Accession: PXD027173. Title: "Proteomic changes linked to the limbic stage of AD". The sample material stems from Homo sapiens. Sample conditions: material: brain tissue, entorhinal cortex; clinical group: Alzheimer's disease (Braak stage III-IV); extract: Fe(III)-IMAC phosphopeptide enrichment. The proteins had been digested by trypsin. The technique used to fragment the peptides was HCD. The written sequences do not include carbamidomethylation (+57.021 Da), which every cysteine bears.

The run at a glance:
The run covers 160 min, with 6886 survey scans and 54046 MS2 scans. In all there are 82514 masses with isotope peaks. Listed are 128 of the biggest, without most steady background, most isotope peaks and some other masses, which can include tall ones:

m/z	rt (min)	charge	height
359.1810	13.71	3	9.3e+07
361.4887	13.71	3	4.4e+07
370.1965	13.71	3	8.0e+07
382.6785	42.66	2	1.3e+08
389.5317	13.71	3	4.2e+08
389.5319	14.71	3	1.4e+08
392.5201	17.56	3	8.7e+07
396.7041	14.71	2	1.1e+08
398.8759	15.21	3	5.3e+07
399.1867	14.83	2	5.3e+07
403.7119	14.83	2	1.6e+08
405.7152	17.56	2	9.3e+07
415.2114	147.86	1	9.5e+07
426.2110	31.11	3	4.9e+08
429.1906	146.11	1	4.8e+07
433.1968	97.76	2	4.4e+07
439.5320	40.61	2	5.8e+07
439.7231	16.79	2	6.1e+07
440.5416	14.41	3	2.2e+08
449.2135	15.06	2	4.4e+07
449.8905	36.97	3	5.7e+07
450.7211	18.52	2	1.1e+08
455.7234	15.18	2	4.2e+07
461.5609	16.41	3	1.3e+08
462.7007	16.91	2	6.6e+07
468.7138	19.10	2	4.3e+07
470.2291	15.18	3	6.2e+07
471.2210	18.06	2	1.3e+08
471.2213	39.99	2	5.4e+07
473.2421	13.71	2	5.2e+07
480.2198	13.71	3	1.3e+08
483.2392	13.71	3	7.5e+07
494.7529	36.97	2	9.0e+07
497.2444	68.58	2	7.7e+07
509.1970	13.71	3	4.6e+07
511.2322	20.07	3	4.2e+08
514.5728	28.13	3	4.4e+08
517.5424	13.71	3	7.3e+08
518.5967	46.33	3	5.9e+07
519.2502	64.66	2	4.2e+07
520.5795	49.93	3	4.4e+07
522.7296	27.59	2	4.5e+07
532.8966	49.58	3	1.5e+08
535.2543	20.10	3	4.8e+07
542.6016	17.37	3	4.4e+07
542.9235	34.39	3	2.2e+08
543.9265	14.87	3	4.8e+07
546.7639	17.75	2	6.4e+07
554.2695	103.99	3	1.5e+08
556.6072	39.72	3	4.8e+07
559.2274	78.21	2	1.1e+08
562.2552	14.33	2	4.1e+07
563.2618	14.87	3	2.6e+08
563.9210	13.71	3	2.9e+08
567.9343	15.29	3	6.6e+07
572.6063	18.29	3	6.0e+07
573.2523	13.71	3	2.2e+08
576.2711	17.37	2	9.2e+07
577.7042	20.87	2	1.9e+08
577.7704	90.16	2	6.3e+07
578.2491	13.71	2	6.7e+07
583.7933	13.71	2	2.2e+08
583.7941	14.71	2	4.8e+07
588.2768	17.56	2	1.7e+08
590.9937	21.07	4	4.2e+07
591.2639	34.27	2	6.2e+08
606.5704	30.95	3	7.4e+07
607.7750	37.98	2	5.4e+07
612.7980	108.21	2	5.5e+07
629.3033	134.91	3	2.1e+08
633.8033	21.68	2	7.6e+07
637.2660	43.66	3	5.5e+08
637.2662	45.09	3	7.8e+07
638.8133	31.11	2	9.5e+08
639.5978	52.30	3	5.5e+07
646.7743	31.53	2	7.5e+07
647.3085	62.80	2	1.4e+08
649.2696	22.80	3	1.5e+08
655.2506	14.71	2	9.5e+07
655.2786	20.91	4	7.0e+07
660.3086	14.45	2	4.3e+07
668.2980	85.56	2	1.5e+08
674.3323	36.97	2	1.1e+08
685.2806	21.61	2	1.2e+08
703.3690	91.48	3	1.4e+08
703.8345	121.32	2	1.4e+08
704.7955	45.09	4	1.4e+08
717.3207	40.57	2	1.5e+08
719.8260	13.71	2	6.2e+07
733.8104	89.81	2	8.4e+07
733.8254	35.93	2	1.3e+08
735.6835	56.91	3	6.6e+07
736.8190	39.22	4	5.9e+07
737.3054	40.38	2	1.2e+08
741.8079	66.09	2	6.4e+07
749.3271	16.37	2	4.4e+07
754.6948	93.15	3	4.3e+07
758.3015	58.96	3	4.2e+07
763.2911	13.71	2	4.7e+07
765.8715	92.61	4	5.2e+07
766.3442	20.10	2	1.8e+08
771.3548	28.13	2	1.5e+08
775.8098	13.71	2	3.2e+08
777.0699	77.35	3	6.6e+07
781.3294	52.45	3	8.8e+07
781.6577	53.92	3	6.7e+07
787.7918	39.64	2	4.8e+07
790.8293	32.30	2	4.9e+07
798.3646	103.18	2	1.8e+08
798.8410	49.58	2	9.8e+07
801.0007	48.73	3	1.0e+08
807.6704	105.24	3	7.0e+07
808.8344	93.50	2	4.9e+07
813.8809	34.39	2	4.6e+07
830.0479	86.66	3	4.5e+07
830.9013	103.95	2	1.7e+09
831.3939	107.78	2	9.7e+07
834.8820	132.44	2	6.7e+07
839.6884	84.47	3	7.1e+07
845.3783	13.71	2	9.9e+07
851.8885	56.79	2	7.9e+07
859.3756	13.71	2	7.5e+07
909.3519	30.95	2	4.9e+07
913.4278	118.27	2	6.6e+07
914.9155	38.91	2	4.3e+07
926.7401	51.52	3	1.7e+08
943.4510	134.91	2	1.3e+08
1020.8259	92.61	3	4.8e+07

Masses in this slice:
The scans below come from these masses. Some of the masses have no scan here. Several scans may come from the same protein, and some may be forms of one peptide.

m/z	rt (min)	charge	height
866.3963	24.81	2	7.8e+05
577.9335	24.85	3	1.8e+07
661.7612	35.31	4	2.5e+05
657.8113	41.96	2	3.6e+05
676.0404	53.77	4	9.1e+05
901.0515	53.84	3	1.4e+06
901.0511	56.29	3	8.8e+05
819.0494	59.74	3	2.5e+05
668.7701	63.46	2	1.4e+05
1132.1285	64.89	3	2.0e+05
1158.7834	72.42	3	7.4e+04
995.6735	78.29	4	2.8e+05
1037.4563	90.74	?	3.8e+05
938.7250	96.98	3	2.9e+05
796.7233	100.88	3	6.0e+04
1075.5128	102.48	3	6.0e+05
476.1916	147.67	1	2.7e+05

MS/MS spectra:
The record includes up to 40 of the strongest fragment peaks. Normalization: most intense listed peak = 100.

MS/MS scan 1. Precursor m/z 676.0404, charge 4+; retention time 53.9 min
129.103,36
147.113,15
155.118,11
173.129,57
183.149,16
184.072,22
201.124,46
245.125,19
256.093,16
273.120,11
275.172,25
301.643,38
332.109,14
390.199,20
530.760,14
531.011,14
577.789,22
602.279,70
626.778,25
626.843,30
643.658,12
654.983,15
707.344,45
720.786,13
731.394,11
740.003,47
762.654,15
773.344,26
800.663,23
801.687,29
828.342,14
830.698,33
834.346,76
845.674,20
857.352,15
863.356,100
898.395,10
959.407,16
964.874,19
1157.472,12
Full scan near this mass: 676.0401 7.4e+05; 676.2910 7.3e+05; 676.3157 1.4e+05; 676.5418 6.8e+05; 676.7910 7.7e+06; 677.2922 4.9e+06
Top candidate: LSTDDLKTEEEGKT[Phospho]DGEGNPDDGAK
How sure: 85%
Other possibilities: LSTDDLKT[Phospho]EEEGKTDGEGNPDDGAK (10%)
Same sequence; the site is what is uncertain.
From: Sodium channel regulatory subunit beta-2 (SCN2B, O60939)
Interpreted peaks, assuming the first:
y1 147.113
y3 275.172
y4 390.199
y6 602.279
y6^2+ 301.643
y8 773.344
y10 959.407
y14^2+ 720.786
y18^2+ 964.874
y22^3+ 800.663
y23^3+ 834.346
y24^3+ 863.356
b2 201.124
y1-H2O 129.103
y12-H3PO4 1157.472
a2 173.129
internal TDD 332.109

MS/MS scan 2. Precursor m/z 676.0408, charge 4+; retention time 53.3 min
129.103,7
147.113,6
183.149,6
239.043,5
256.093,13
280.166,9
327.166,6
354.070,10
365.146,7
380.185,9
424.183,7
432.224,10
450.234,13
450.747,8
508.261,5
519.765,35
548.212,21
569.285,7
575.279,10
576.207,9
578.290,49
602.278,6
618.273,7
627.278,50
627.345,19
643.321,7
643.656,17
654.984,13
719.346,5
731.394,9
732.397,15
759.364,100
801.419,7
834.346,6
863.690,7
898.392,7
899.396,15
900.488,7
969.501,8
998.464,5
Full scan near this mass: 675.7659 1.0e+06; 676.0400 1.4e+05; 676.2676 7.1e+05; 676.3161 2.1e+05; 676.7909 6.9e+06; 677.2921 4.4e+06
Top candidate: LS[Phospho]TDDLKTEEEGKTDGEGNPDDGAK
How sure: 25%
Other possibilities: LSTDDLKTEEEGKT[Phospho]DGEGNPDDGAK (15%); LSTDDLKT[Phospho]EEEGKTDGEGNPDDGAK (10%); LST[Phospho]DDLKTEEEGKTDGEGNPDDGAK (10%); other (40%)
Same sequence; the site is what is uncertain.
From: Sodium channel regulatory subunit beta-2 (SCN2B, O60939), if the peptide is right
Interpreted peaks, assuming the first:
y1 147.113
y6 602.278
y1-H2O 129.103

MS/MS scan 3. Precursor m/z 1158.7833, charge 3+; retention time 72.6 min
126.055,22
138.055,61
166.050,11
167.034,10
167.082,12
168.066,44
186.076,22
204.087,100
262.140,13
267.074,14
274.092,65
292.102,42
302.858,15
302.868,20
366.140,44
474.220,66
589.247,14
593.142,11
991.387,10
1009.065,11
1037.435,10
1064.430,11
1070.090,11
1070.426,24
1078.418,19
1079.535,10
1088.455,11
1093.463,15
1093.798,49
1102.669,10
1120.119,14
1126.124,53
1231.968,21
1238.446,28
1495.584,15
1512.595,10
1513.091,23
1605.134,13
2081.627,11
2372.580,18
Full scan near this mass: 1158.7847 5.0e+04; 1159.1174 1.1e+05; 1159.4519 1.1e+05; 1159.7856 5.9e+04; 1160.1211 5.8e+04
Top candidate: VS[Phospho]PSPSQES[Phospho]LSSSKSDTDTGVCSGTDEDPDDK
How sure: 10%
Other possibilities: VS[Phospho]PSPSQESLS[Phospho]SSKSDTDTGVCSGTDEDPDDK (10%); VS[Phospho]PSPSQESLSSSKS[Phospho]DTDTGVCSGTDEDPDDK (10%); VS[Phospho]PSPSQESLSS[Phospho]SKSDTDTGVCSGTDEDPDDK (10%); other (60%)
Same sequence; the site is what is uncertain.
From: WD repeat-containing protein 44 (WDR44, Q5JSH3), if the peptide is right
Interpreted peaks, assuming the first:
y2 262.140
y4 474.220
y5 589.247
y9 991.387
y10 1078.418
y11 1238.446
y14 1495.584
y28^2+ 1512.595
y30^3+ 1070.090
b2 267.074
precursor-H3PO4^3+ 1126.124
y30^3+ iso1 1070.426
y28^2+ iso1 1513.091

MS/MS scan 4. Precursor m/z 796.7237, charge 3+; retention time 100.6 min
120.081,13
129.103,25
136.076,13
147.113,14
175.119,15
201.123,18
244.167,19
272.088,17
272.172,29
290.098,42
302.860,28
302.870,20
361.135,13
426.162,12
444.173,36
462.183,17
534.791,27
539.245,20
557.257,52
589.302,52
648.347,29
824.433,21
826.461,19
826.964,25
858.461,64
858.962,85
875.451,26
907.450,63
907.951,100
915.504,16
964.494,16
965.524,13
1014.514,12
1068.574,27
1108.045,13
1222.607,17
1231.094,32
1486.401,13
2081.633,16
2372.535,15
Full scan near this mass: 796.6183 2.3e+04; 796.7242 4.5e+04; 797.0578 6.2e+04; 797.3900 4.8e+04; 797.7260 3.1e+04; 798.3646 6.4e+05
Top candidate: SSDATLPDRPLS[Phospho]PPLTAPPTM[Oxidation]K
How sure: 85%
Other possibilities: other (15%)
From: Rap1 GTPase-activating protein 2 (RAP1GAP2, Q684P5)
Interpreted peaks:
y1 147.113
y5 589.302
y10 1068.574
y10^2+ 534.791
y16^2+ 907.450
y18^2+ 1014.514
b3 290.098
b4 361.135
b5 462.183
y1-H2O 129.103
y16-H3PO4^2+ 858.461
y16-CH4SO^2+ 875.451
y18-H3PO4^2+ 965.524
b3-H2O 272.088
b5-H2O 444.173
b6-H2O 557.257
b12-H3PO4 1222.607
y16-H3PO4^2+ iso1 858.962
y16^2+ iso1 907.951

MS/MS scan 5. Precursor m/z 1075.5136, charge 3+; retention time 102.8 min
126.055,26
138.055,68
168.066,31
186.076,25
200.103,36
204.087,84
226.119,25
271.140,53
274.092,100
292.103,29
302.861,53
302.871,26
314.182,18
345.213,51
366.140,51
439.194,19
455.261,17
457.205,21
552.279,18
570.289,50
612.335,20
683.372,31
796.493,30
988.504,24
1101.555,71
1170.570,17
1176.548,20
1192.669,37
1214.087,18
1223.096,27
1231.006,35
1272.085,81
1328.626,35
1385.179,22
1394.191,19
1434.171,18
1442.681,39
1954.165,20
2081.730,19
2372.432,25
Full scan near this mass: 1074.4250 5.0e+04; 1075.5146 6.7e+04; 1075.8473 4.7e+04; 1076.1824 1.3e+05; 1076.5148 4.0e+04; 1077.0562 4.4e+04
Top candidate: GAAAADLLSSSPESQHGGTQS[Phospho]PGGGQPLLQPTK
How sure: 65%
Other possibilities: GAAAADLLSSS[Phospho]PESQHGGTQSPGGGQPLLQPTK (10%); GAAAADLLSSSPESQHGGT[Phospho]QSPGGGQPLLQPTK (5%); other (20%)
Same sequence; the site is what is uncertain.
From: Tyrosine-protein phosphatase non-receptor type 23 (PTPN23, Q9H3S7), if the peptide is right
Interpreted peaks, assuming the first:
y3 345.213
y7 796.493
y12 1192.669
b3 200.103
b4 271.140
b6 457.205
b7 570.289
b8 683.372
b13 1170.570
y4-H2O 455.261
b6-H2O 439.194
b7-H2O 552.279

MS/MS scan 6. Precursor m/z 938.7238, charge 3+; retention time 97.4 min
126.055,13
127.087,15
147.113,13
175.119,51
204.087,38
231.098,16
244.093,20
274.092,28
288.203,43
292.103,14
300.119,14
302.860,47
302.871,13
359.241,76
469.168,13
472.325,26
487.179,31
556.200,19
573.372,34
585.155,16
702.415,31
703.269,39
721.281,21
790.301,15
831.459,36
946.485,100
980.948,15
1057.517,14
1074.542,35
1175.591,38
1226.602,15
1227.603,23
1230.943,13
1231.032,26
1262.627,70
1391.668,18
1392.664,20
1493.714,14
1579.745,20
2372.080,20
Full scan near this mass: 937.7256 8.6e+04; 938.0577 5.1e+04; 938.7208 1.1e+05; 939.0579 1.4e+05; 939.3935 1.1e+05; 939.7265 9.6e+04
Top candidate: SSS[Phospho]NESFSSNQSTESTQDEETLALR
How sure: 40%
Other possibilities: SS[Phospho]SNESFSSNQSTESTQDEETLALR (35%); S[Phospho]SSNESFSSNQSTESTQDEETLALR (15%)
Same sequence; the site is what is uncertain.
From: Uncharacterized protein KIAA0513 (KIAA0513, O60268)
Interpreted peaks, assuming the first:
y1 175.119
y2 288.203
y3 359.241
y4 472.325
y5 573.372
y6 702.415
y7 831.459
y8 946.485
y9 1074.542
y10 1175.591
y11 1262.627
y12 1391.668
y14 1579.745
b5 585.155
y9-NH3 1057.517
b3-H3PO4 244.093
b5-H3PO4 487.179
b7-H3PO4 721.281
internal TE 231.098
y12 iso1 1392.664

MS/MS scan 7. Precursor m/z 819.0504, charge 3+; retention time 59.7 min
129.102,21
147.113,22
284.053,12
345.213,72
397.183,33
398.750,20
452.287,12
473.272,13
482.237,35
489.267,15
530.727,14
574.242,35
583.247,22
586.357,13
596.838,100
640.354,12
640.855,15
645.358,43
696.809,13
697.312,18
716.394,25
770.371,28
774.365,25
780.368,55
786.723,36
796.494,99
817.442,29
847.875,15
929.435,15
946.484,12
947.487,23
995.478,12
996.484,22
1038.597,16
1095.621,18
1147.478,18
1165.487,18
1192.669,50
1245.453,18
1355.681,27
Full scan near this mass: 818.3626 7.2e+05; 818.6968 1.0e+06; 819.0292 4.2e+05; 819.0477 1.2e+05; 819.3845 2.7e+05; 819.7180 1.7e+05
Top candidate: SS[Phospho]PESQHGGTQSPGGGQPLLQPTK
How sure: 50%
Other possibilities: S[Phospho]SPESQHGGTQSPGGGQPLLQPTK (15%); SSPES[Phospho]QHGGTQSPGGGQPLLQPTK (15%); SSPESQHGGT[Phospho]QSPGGGQPLLQPTK (5%)
Same sequence; the site is what is uncertain.
From: Tyrosine-protein phosphatase non-receptor type 23 (PTPN23, Q9H3S7)
Interpreted peaks, assuming the first:
y1 147.113
y3 345.213
y4 473.272
y5 586.357
y7 796.494
y7^2+ 398.750
y10 1038.597
y11 1095.621
y12 1192.669
y12^2+ 596.838
y13^2+ 640.354
y1-H2O 129.102
b12-H3PO4 1165.487
b12-H2O 1245.453
b12-H3PO4^2+ 583.247
internal PGGGQ 397.183
internal QPLL 452.287
y13^2+ iso1 640.855

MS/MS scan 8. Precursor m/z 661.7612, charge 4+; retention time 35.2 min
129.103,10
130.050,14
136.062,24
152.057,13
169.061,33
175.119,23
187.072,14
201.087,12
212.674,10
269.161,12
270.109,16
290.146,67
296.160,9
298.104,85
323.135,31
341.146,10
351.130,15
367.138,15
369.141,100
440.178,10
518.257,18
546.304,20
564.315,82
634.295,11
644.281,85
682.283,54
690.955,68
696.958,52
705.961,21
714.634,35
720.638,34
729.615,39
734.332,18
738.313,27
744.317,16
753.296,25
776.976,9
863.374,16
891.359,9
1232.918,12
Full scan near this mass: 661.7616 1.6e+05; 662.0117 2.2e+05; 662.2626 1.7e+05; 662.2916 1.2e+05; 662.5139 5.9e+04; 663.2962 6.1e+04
Top candidate: EGEAAGGDHETES[Phospho]TSDKETDIDDR
How sure: 35%
Other possibilities: EGEAAGGDHETESTS[Phospho]DKETDIDDR (25%); EGEAAGGDHET[Phospho]ESTSDKETDIDDR (20%); EGEAAGGDHETEST[Phospho]SDKETDIDDR (15%)
Same sequence; the site is what is uncertain.
From: Phosphatidate cytidylyltransferase 1 (CDS1, Q92903)
Interpreted peaks, assuming the first:
y1 175.119
y2 290.146
y4 518.257
y6 734.332
y7 863.374
y19^3+ 729.615
y20^3+ 753.296
y21^3+ 776.976
b2 187.072
b2-H2O 169.061
b3-H2O 298.104
b4-H2O 369.141
b5-H2O 440.178
internal GGDH 367.138

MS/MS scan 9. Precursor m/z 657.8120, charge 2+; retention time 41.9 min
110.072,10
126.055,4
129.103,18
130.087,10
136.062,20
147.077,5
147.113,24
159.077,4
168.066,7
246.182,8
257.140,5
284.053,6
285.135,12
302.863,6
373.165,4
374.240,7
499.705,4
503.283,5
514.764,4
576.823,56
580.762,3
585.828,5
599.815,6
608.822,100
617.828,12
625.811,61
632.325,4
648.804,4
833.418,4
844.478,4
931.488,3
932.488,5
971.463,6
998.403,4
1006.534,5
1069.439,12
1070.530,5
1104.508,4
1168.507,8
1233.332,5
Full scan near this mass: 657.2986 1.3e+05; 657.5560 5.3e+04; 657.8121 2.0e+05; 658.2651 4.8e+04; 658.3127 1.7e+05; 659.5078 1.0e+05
Top candidate: RM[Oxidation]S[Phospho]LVEEGAVK
How sure: 99%
From: Glycogen phosphorylase, muscle form (PYGM, P11217)
Interpreted peaks:
y1 147.113
y2 246.182
y4 374.240
y5 503.283
y6 632.325
y8 844.478
b8 998.403
b8^2+ 499.705
b9 1069.439
b10 1168.507
y1-H2O 129.103
y1-NH3 130.087
b3-H3PO4 373.165
b9-H3PO4 971.463
b10-H3PO4 1070.530
b10-CH4SO 1104.508
precursor-H3PO4^2+ 608.822
precursor-CH4SO^2+ 625.811
precursor-H2O^2+ 648.804

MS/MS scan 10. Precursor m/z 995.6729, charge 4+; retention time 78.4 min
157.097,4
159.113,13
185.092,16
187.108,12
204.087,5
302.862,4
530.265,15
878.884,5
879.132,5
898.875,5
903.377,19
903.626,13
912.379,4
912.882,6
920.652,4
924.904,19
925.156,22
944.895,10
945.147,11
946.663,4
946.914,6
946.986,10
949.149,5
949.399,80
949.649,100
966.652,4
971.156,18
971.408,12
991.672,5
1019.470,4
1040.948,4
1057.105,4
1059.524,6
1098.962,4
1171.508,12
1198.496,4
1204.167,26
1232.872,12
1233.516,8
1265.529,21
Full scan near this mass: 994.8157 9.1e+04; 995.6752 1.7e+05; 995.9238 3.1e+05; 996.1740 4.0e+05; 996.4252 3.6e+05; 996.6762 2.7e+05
Top candidate: VSPS[Phospho]PSQESLSSSKSDTDTGVCSGTDEDPDDKNAPFR
How sure: 20%
Other possibilities: VSPSPSQES[Phospho]LSSSKSDTDTGVCSGTDEDPDDKNAPFR (5%); VSPSPS[Phospho]QESLSSSKSDTDTGVCSGTDEDPDDKNAPFR (5%); VSPSPSQESLS[Phospho]SSKSDTDTGVCSGTDEDPDDKNAPFR (5%); other (65%)
Same sequence; the site is what is uncertain.
From: WD repeat-containing protein 44 (WDR44, Q5JSH3), if the peptide is right
Interpreted peaks, assuming the first:
y9 1059.524
y9^2+ 530.265
y16^2+ 912.379
y19^2+ 1040.948
y35^4+ 949.149
b2 187.108
y16-H2O^2+ 903.377
a2 159.113
y16^2+ iso1 912.882

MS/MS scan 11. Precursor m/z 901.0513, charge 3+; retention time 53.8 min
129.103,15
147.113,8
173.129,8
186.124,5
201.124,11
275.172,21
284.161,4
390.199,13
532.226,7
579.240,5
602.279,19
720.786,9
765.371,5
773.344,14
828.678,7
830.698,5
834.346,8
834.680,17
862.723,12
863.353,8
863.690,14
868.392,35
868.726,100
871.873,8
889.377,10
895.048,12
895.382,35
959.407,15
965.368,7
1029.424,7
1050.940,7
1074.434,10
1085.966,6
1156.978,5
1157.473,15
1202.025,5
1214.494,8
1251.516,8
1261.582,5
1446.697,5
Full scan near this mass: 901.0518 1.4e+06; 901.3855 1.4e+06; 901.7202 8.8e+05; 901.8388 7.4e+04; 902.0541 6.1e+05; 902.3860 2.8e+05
The same neutral mass as scan 1, in a different charge state and at about the same time. Recurring here: scan 1's y1, y3, y4, y6, y8, y10, y14^2+ and y23^3+.
Top candidate: LSTDDLKTEEEGKT[Phospho]DGEGNPDDGAK
How sure: 90%
From: Sodium channel regulatory subunit beta-2 (SCN2B, O60939)
Interpreted peaks:
y1 147.113
y3 275.172
y4 390.199
y6 602.279
y8 773.344
y10 959.407
y11 1074.434
y14^2+ 720.786
y23^3+ 834.346
b2 201.124
b5 532.226
b11 1261.582
b13 1446.697
b15^2+ 871.873
y1-H2O 129.103
y12-H3PO4 1157.473
y12-H3PO4^2+ 579.240
y23-H3PO4^2+ 1202.025
b3-H2O 284.161
b14-H3PO4^2+ 765.371
b15-NH3^2+ 863.353
a2 173.129
precursor-H3PO4^3+ 868.392
precursor-H2O^3+ 895.048
precursor-NH3^3+ 895.382
internal GK 186.124
y23^3+ iso1 834.680
precursor-H3PO4^3+ iso1 868.726

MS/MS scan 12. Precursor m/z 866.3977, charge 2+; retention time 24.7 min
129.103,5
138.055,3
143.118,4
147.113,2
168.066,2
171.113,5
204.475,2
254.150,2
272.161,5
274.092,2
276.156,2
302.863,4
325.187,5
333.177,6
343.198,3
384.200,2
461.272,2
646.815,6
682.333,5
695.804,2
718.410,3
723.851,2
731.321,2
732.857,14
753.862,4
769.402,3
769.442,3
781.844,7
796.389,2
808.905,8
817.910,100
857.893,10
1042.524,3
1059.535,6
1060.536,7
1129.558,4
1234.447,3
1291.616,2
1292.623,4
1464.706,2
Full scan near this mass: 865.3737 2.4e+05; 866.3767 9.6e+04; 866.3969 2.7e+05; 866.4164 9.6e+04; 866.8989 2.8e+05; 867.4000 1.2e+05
Top candidate: AVTAYS[Phospho]PEDEKKGEK
How sure: 95%
From: Uncharacterized protein KIAA0513 (KIAA0513, O60268)
Interpreted peaks:
y1 147.113
y2 276.156
y3 333.177
y4 461.272
y6 718.410
y9 1059.535
b2 171.113
b3 272.161
b4 343.198
y1-H2O 129.103
y11-H3PO4 1291.616
b3-H2O 254.150
b4-H2O 325.187
a2 143.118
y9 iso1 1060.536

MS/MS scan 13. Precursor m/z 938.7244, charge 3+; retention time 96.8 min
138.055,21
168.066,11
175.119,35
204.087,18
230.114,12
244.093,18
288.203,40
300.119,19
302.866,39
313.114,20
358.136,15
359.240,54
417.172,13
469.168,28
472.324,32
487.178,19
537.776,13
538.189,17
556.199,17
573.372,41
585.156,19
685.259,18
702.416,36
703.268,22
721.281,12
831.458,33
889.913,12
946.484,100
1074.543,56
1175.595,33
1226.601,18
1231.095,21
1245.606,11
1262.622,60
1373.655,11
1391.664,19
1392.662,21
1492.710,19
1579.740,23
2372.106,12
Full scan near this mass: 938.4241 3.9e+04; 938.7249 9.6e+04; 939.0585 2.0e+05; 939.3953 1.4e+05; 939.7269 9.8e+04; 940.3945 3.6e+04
Top candidate: SS[Phospho]SNESFSSNQSTESTQDEETLALR
How sure: 45%
Other possibilities: SSS[Phospho]NESFSSNQSTESTQDEETLALR (40%); S[Phospho]SSNESFSSNQSTESTQDEETLALR (10%)
Same sequence; the site is what is uncertain.
From: Uncharacterized protein KIAA0513 (KIAA0513, O60268)
Interpreted peaks, assuming the first:
y1 175.119
y2 288.203
y3 359.240
y4 472.324
y5 573.372
y6 702.416
y7 831.458
y8 946.484
y9 1074.543
y9^2+ 537.776
y10 1175.595
y11 1262.622
y12 1391.664
y13 1492.710
y14 1579.740
b5 585.156
y11-NH3 1245.606
y12-H2O 1373.655
b3-H3PO4 244.093
b4-H3PO4 358.136
b5-H3PO4 487.178
b7-H3PO4 721.281
internal TQ 230.114
internal SSNQ 417.172
y12 iso1 1392.662

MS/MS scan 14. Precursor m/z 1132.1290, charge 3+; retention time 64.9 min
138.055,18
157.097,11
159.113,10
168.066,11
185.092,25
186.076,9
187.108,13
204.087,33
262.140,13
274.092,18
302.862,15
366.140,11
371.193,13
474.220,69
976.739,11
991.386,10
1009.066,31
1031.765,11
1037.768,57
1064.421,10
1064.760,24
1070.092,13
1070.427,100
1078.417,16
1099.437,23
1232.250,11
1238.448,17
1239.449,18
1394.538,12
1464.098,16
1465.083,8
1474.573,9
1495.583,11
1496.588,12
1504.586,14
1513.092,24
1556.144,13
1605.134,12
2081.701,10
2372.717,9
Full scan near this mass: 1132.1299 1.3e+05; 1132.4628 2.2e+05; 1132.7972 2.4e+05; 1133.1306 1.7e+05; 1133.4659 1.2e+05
Top candidate: VSPSPSQESLSSS[Phospho]KSDTDTGVCSGTDEDPDDK
How sure: 30%
Other possibilities: VSPSPSQESLSS[Phospho]SKSDTDTGVCSGTDEDPDDK (20%); VSPSPSQESLSSSKS[Phospho]DTDTGVCSGTDEDPDDK (20%); VSPSPSQESLSSSKSDT[Phospho]DTGVCSGTDEDPDDK (10%); other (20%)
Same sequence; the site is what is uncertain.
From: WD repeat-containing protein 44 (WDR44, Q5JSH3), if the peptide is right
Interpreted peaks, assuming the first:
y2 262.140
y4 474.220
y9 991.386
y10 1078.417
y11 1238.448
y13 1394.538
y14 1495.583
y30^3+ 1070.092
b2 187.108
b4 371.193
y21-H3PO4^2+ 1099.437
a2 159.113
y11 iso1 1239.449
y14 iso1 1496.588

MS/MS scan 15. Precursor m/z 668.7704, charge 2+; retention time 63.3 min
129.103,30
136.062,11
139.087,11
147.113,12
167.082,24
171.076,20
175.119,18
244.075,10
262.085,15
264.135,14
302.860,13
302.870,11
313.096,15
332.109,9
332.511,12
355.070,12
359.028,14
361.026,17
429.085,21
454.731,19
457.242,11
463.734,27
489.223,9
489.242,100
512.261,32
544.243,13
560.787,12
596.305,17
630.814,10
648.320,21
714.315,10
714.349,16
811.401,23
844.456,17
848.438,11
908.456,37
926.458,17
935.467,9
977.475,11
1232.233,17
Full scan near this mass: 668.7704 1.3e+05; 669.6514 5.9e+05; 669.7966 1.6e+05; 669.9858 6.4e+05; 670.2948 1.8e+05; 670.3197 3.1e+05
Top candidate: CTS[Phospho]PPGLSYM[Oxidation]K
How sure: 99%
From: Protein Shroom2 (SHROOM2, Q13796)
Interpreted peaks:
y1 147.113
y4 544.243
y6 714.349
y7 811.401
y8 908.456
y8^2+ 454.731
b2 262.085
b3 429.085
y1-H2O 129.103
y8-CH4SO 844.456
y9-H3PO4 977.475
y9-H3PO4^2+ 489.242
b2-H2O 244.075

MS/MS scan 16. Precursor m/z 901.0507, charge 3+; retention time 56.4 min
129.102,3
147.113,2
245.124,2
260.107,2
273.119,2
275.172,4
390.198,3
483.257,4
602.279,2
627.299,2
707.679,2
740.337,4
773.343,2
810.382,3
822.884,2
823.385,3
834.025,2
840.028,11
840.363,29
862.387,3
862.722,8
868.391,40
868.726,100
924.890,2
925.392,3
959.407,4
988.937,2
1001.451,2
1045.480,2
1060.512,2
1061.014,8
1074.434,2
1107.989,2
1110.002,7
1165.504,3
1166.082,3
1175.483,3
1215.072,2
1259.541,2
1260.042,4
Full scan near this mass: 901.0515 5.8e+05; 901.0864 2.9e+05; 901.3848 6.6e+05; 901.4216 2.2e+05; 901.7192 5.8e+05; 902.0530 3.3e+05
The same precursor as scan 11, but 3 min later. A modification may sit on another residue here, which would move the fragments between the two sites. The peaks in common include that scan's y1, y3, y4, y6, y8, y10 and y11.
Top candidate: LS[Phospho]TDDLKTEEEGKTDGEGNPDDGAK
How sure: 60%
Other possibilities: LST[Phospho]DDLKTEEEGKTDGEGNPDDGAK (30%)
Same sequence; the site is what is uncertain.
From: Sodium channel regulatory subunit beta-2 (SCN2B, O60939)
Interpreted peaks, assuming the first:
y1 147.113
y3 275.172
y4 390.198
y6 602.279
y8 773.343
y10 959.407
y11 1074.434
y12 1175.483
y18^2+ 924.890
y19^2+ 988.937
y20^2+ 1045.480
y1-H2O 129.102
b6-H3PO4 627.299
b15-H3PO4^2+ 822.884
b19-H3PO4^2+ 1001.451
precursor-H3PO4^3+ 868.391
b15-H3PO4^2+ iso1 823.385
precursor-H3PO4^3+ iso1 868.726
y18^2+ iso1 925.392

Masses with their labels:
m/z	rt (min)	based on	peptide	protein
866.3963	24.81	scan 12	AVTAYS[Phospho]PEDEKKGEK	KIAA0513
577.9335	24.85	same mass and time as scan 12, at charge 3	AVTAYS[Phospho]PEDEKKGEK	KIAA0513
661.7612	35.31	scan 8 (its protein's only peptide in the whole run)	EGEAAGGDHETES[Phospho]TSDKETDIDDR (site uncertain)	CDS1 (rests on one peptide)
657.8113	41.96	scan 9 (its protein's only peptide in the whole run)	RM[Oxidation]S[Phospho]LVEEGAVK	PYGM (rests on one peptide)
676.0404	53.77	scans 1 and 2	LSTDDLKTEEEGKT[Phospho]DGEGNPDDGAK (site uncertain)	SCN2B
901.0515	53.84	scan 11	LSTDDLKTEEEGKT[Phospho]DGEGNPDDGAK	SCN2B
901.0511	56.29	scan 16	LS[Phospho]TDDLKTEEEGKTDGEGNPDDGAK (site uncertain)	SCN2B
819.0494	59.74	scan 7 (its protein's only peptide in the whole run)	SS[Phospho]PESQHGGTQSPGGGQPLLQPTK (site uncertain)	PTPN23 (rests on one peptide)
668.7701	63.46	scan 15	CTS[Phospho]PPGLSYM[Oxidation]K	SHROOM2
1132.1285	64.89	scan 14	VSPSPSQESLSSS[Phospho]KSDTDTGVCSGTDEDPDDK (only a guess)	WDR44, if the peptide is right
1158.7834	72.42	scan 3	VS[Phospho]PSPSQES[Phospho]LSSSKSDTDTGVCSGTDEDPDDK (only a guess)	WDR44, if the peptide is right
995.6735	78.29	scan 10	VSPS[Phospho]PSQESLSSSKSDTDTGVCSGTDEDPDDKNAPFR (only a guess)	WDR44, if the peptide is right
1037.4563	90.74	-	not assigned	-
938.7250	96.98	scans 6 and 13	SS[Phospho]SNESFSSNQSTESTQDEETLALR (site uncertain)	KIAA0513
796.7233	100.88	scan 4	SSDATLPDRPLS[Phospho]PPLTAPPTM[Oxidation]K	RAP1GAP2
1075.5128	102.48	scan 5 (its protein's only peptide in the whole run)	GAAAADLLSSSPESQHGGTQS[Phospho]PGGGQPLLQPTK (uncertain)	PTPN23, if the peptide is right (rests on one peptide)
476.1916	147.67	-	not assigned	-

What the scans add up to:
- Scans 6, 12 and 13: 2 peptides of Uncharacterized protein KIAA0513 (KIAA0513, O60268). These scans cover residues 72-96 and 274-288 of its 411 residues.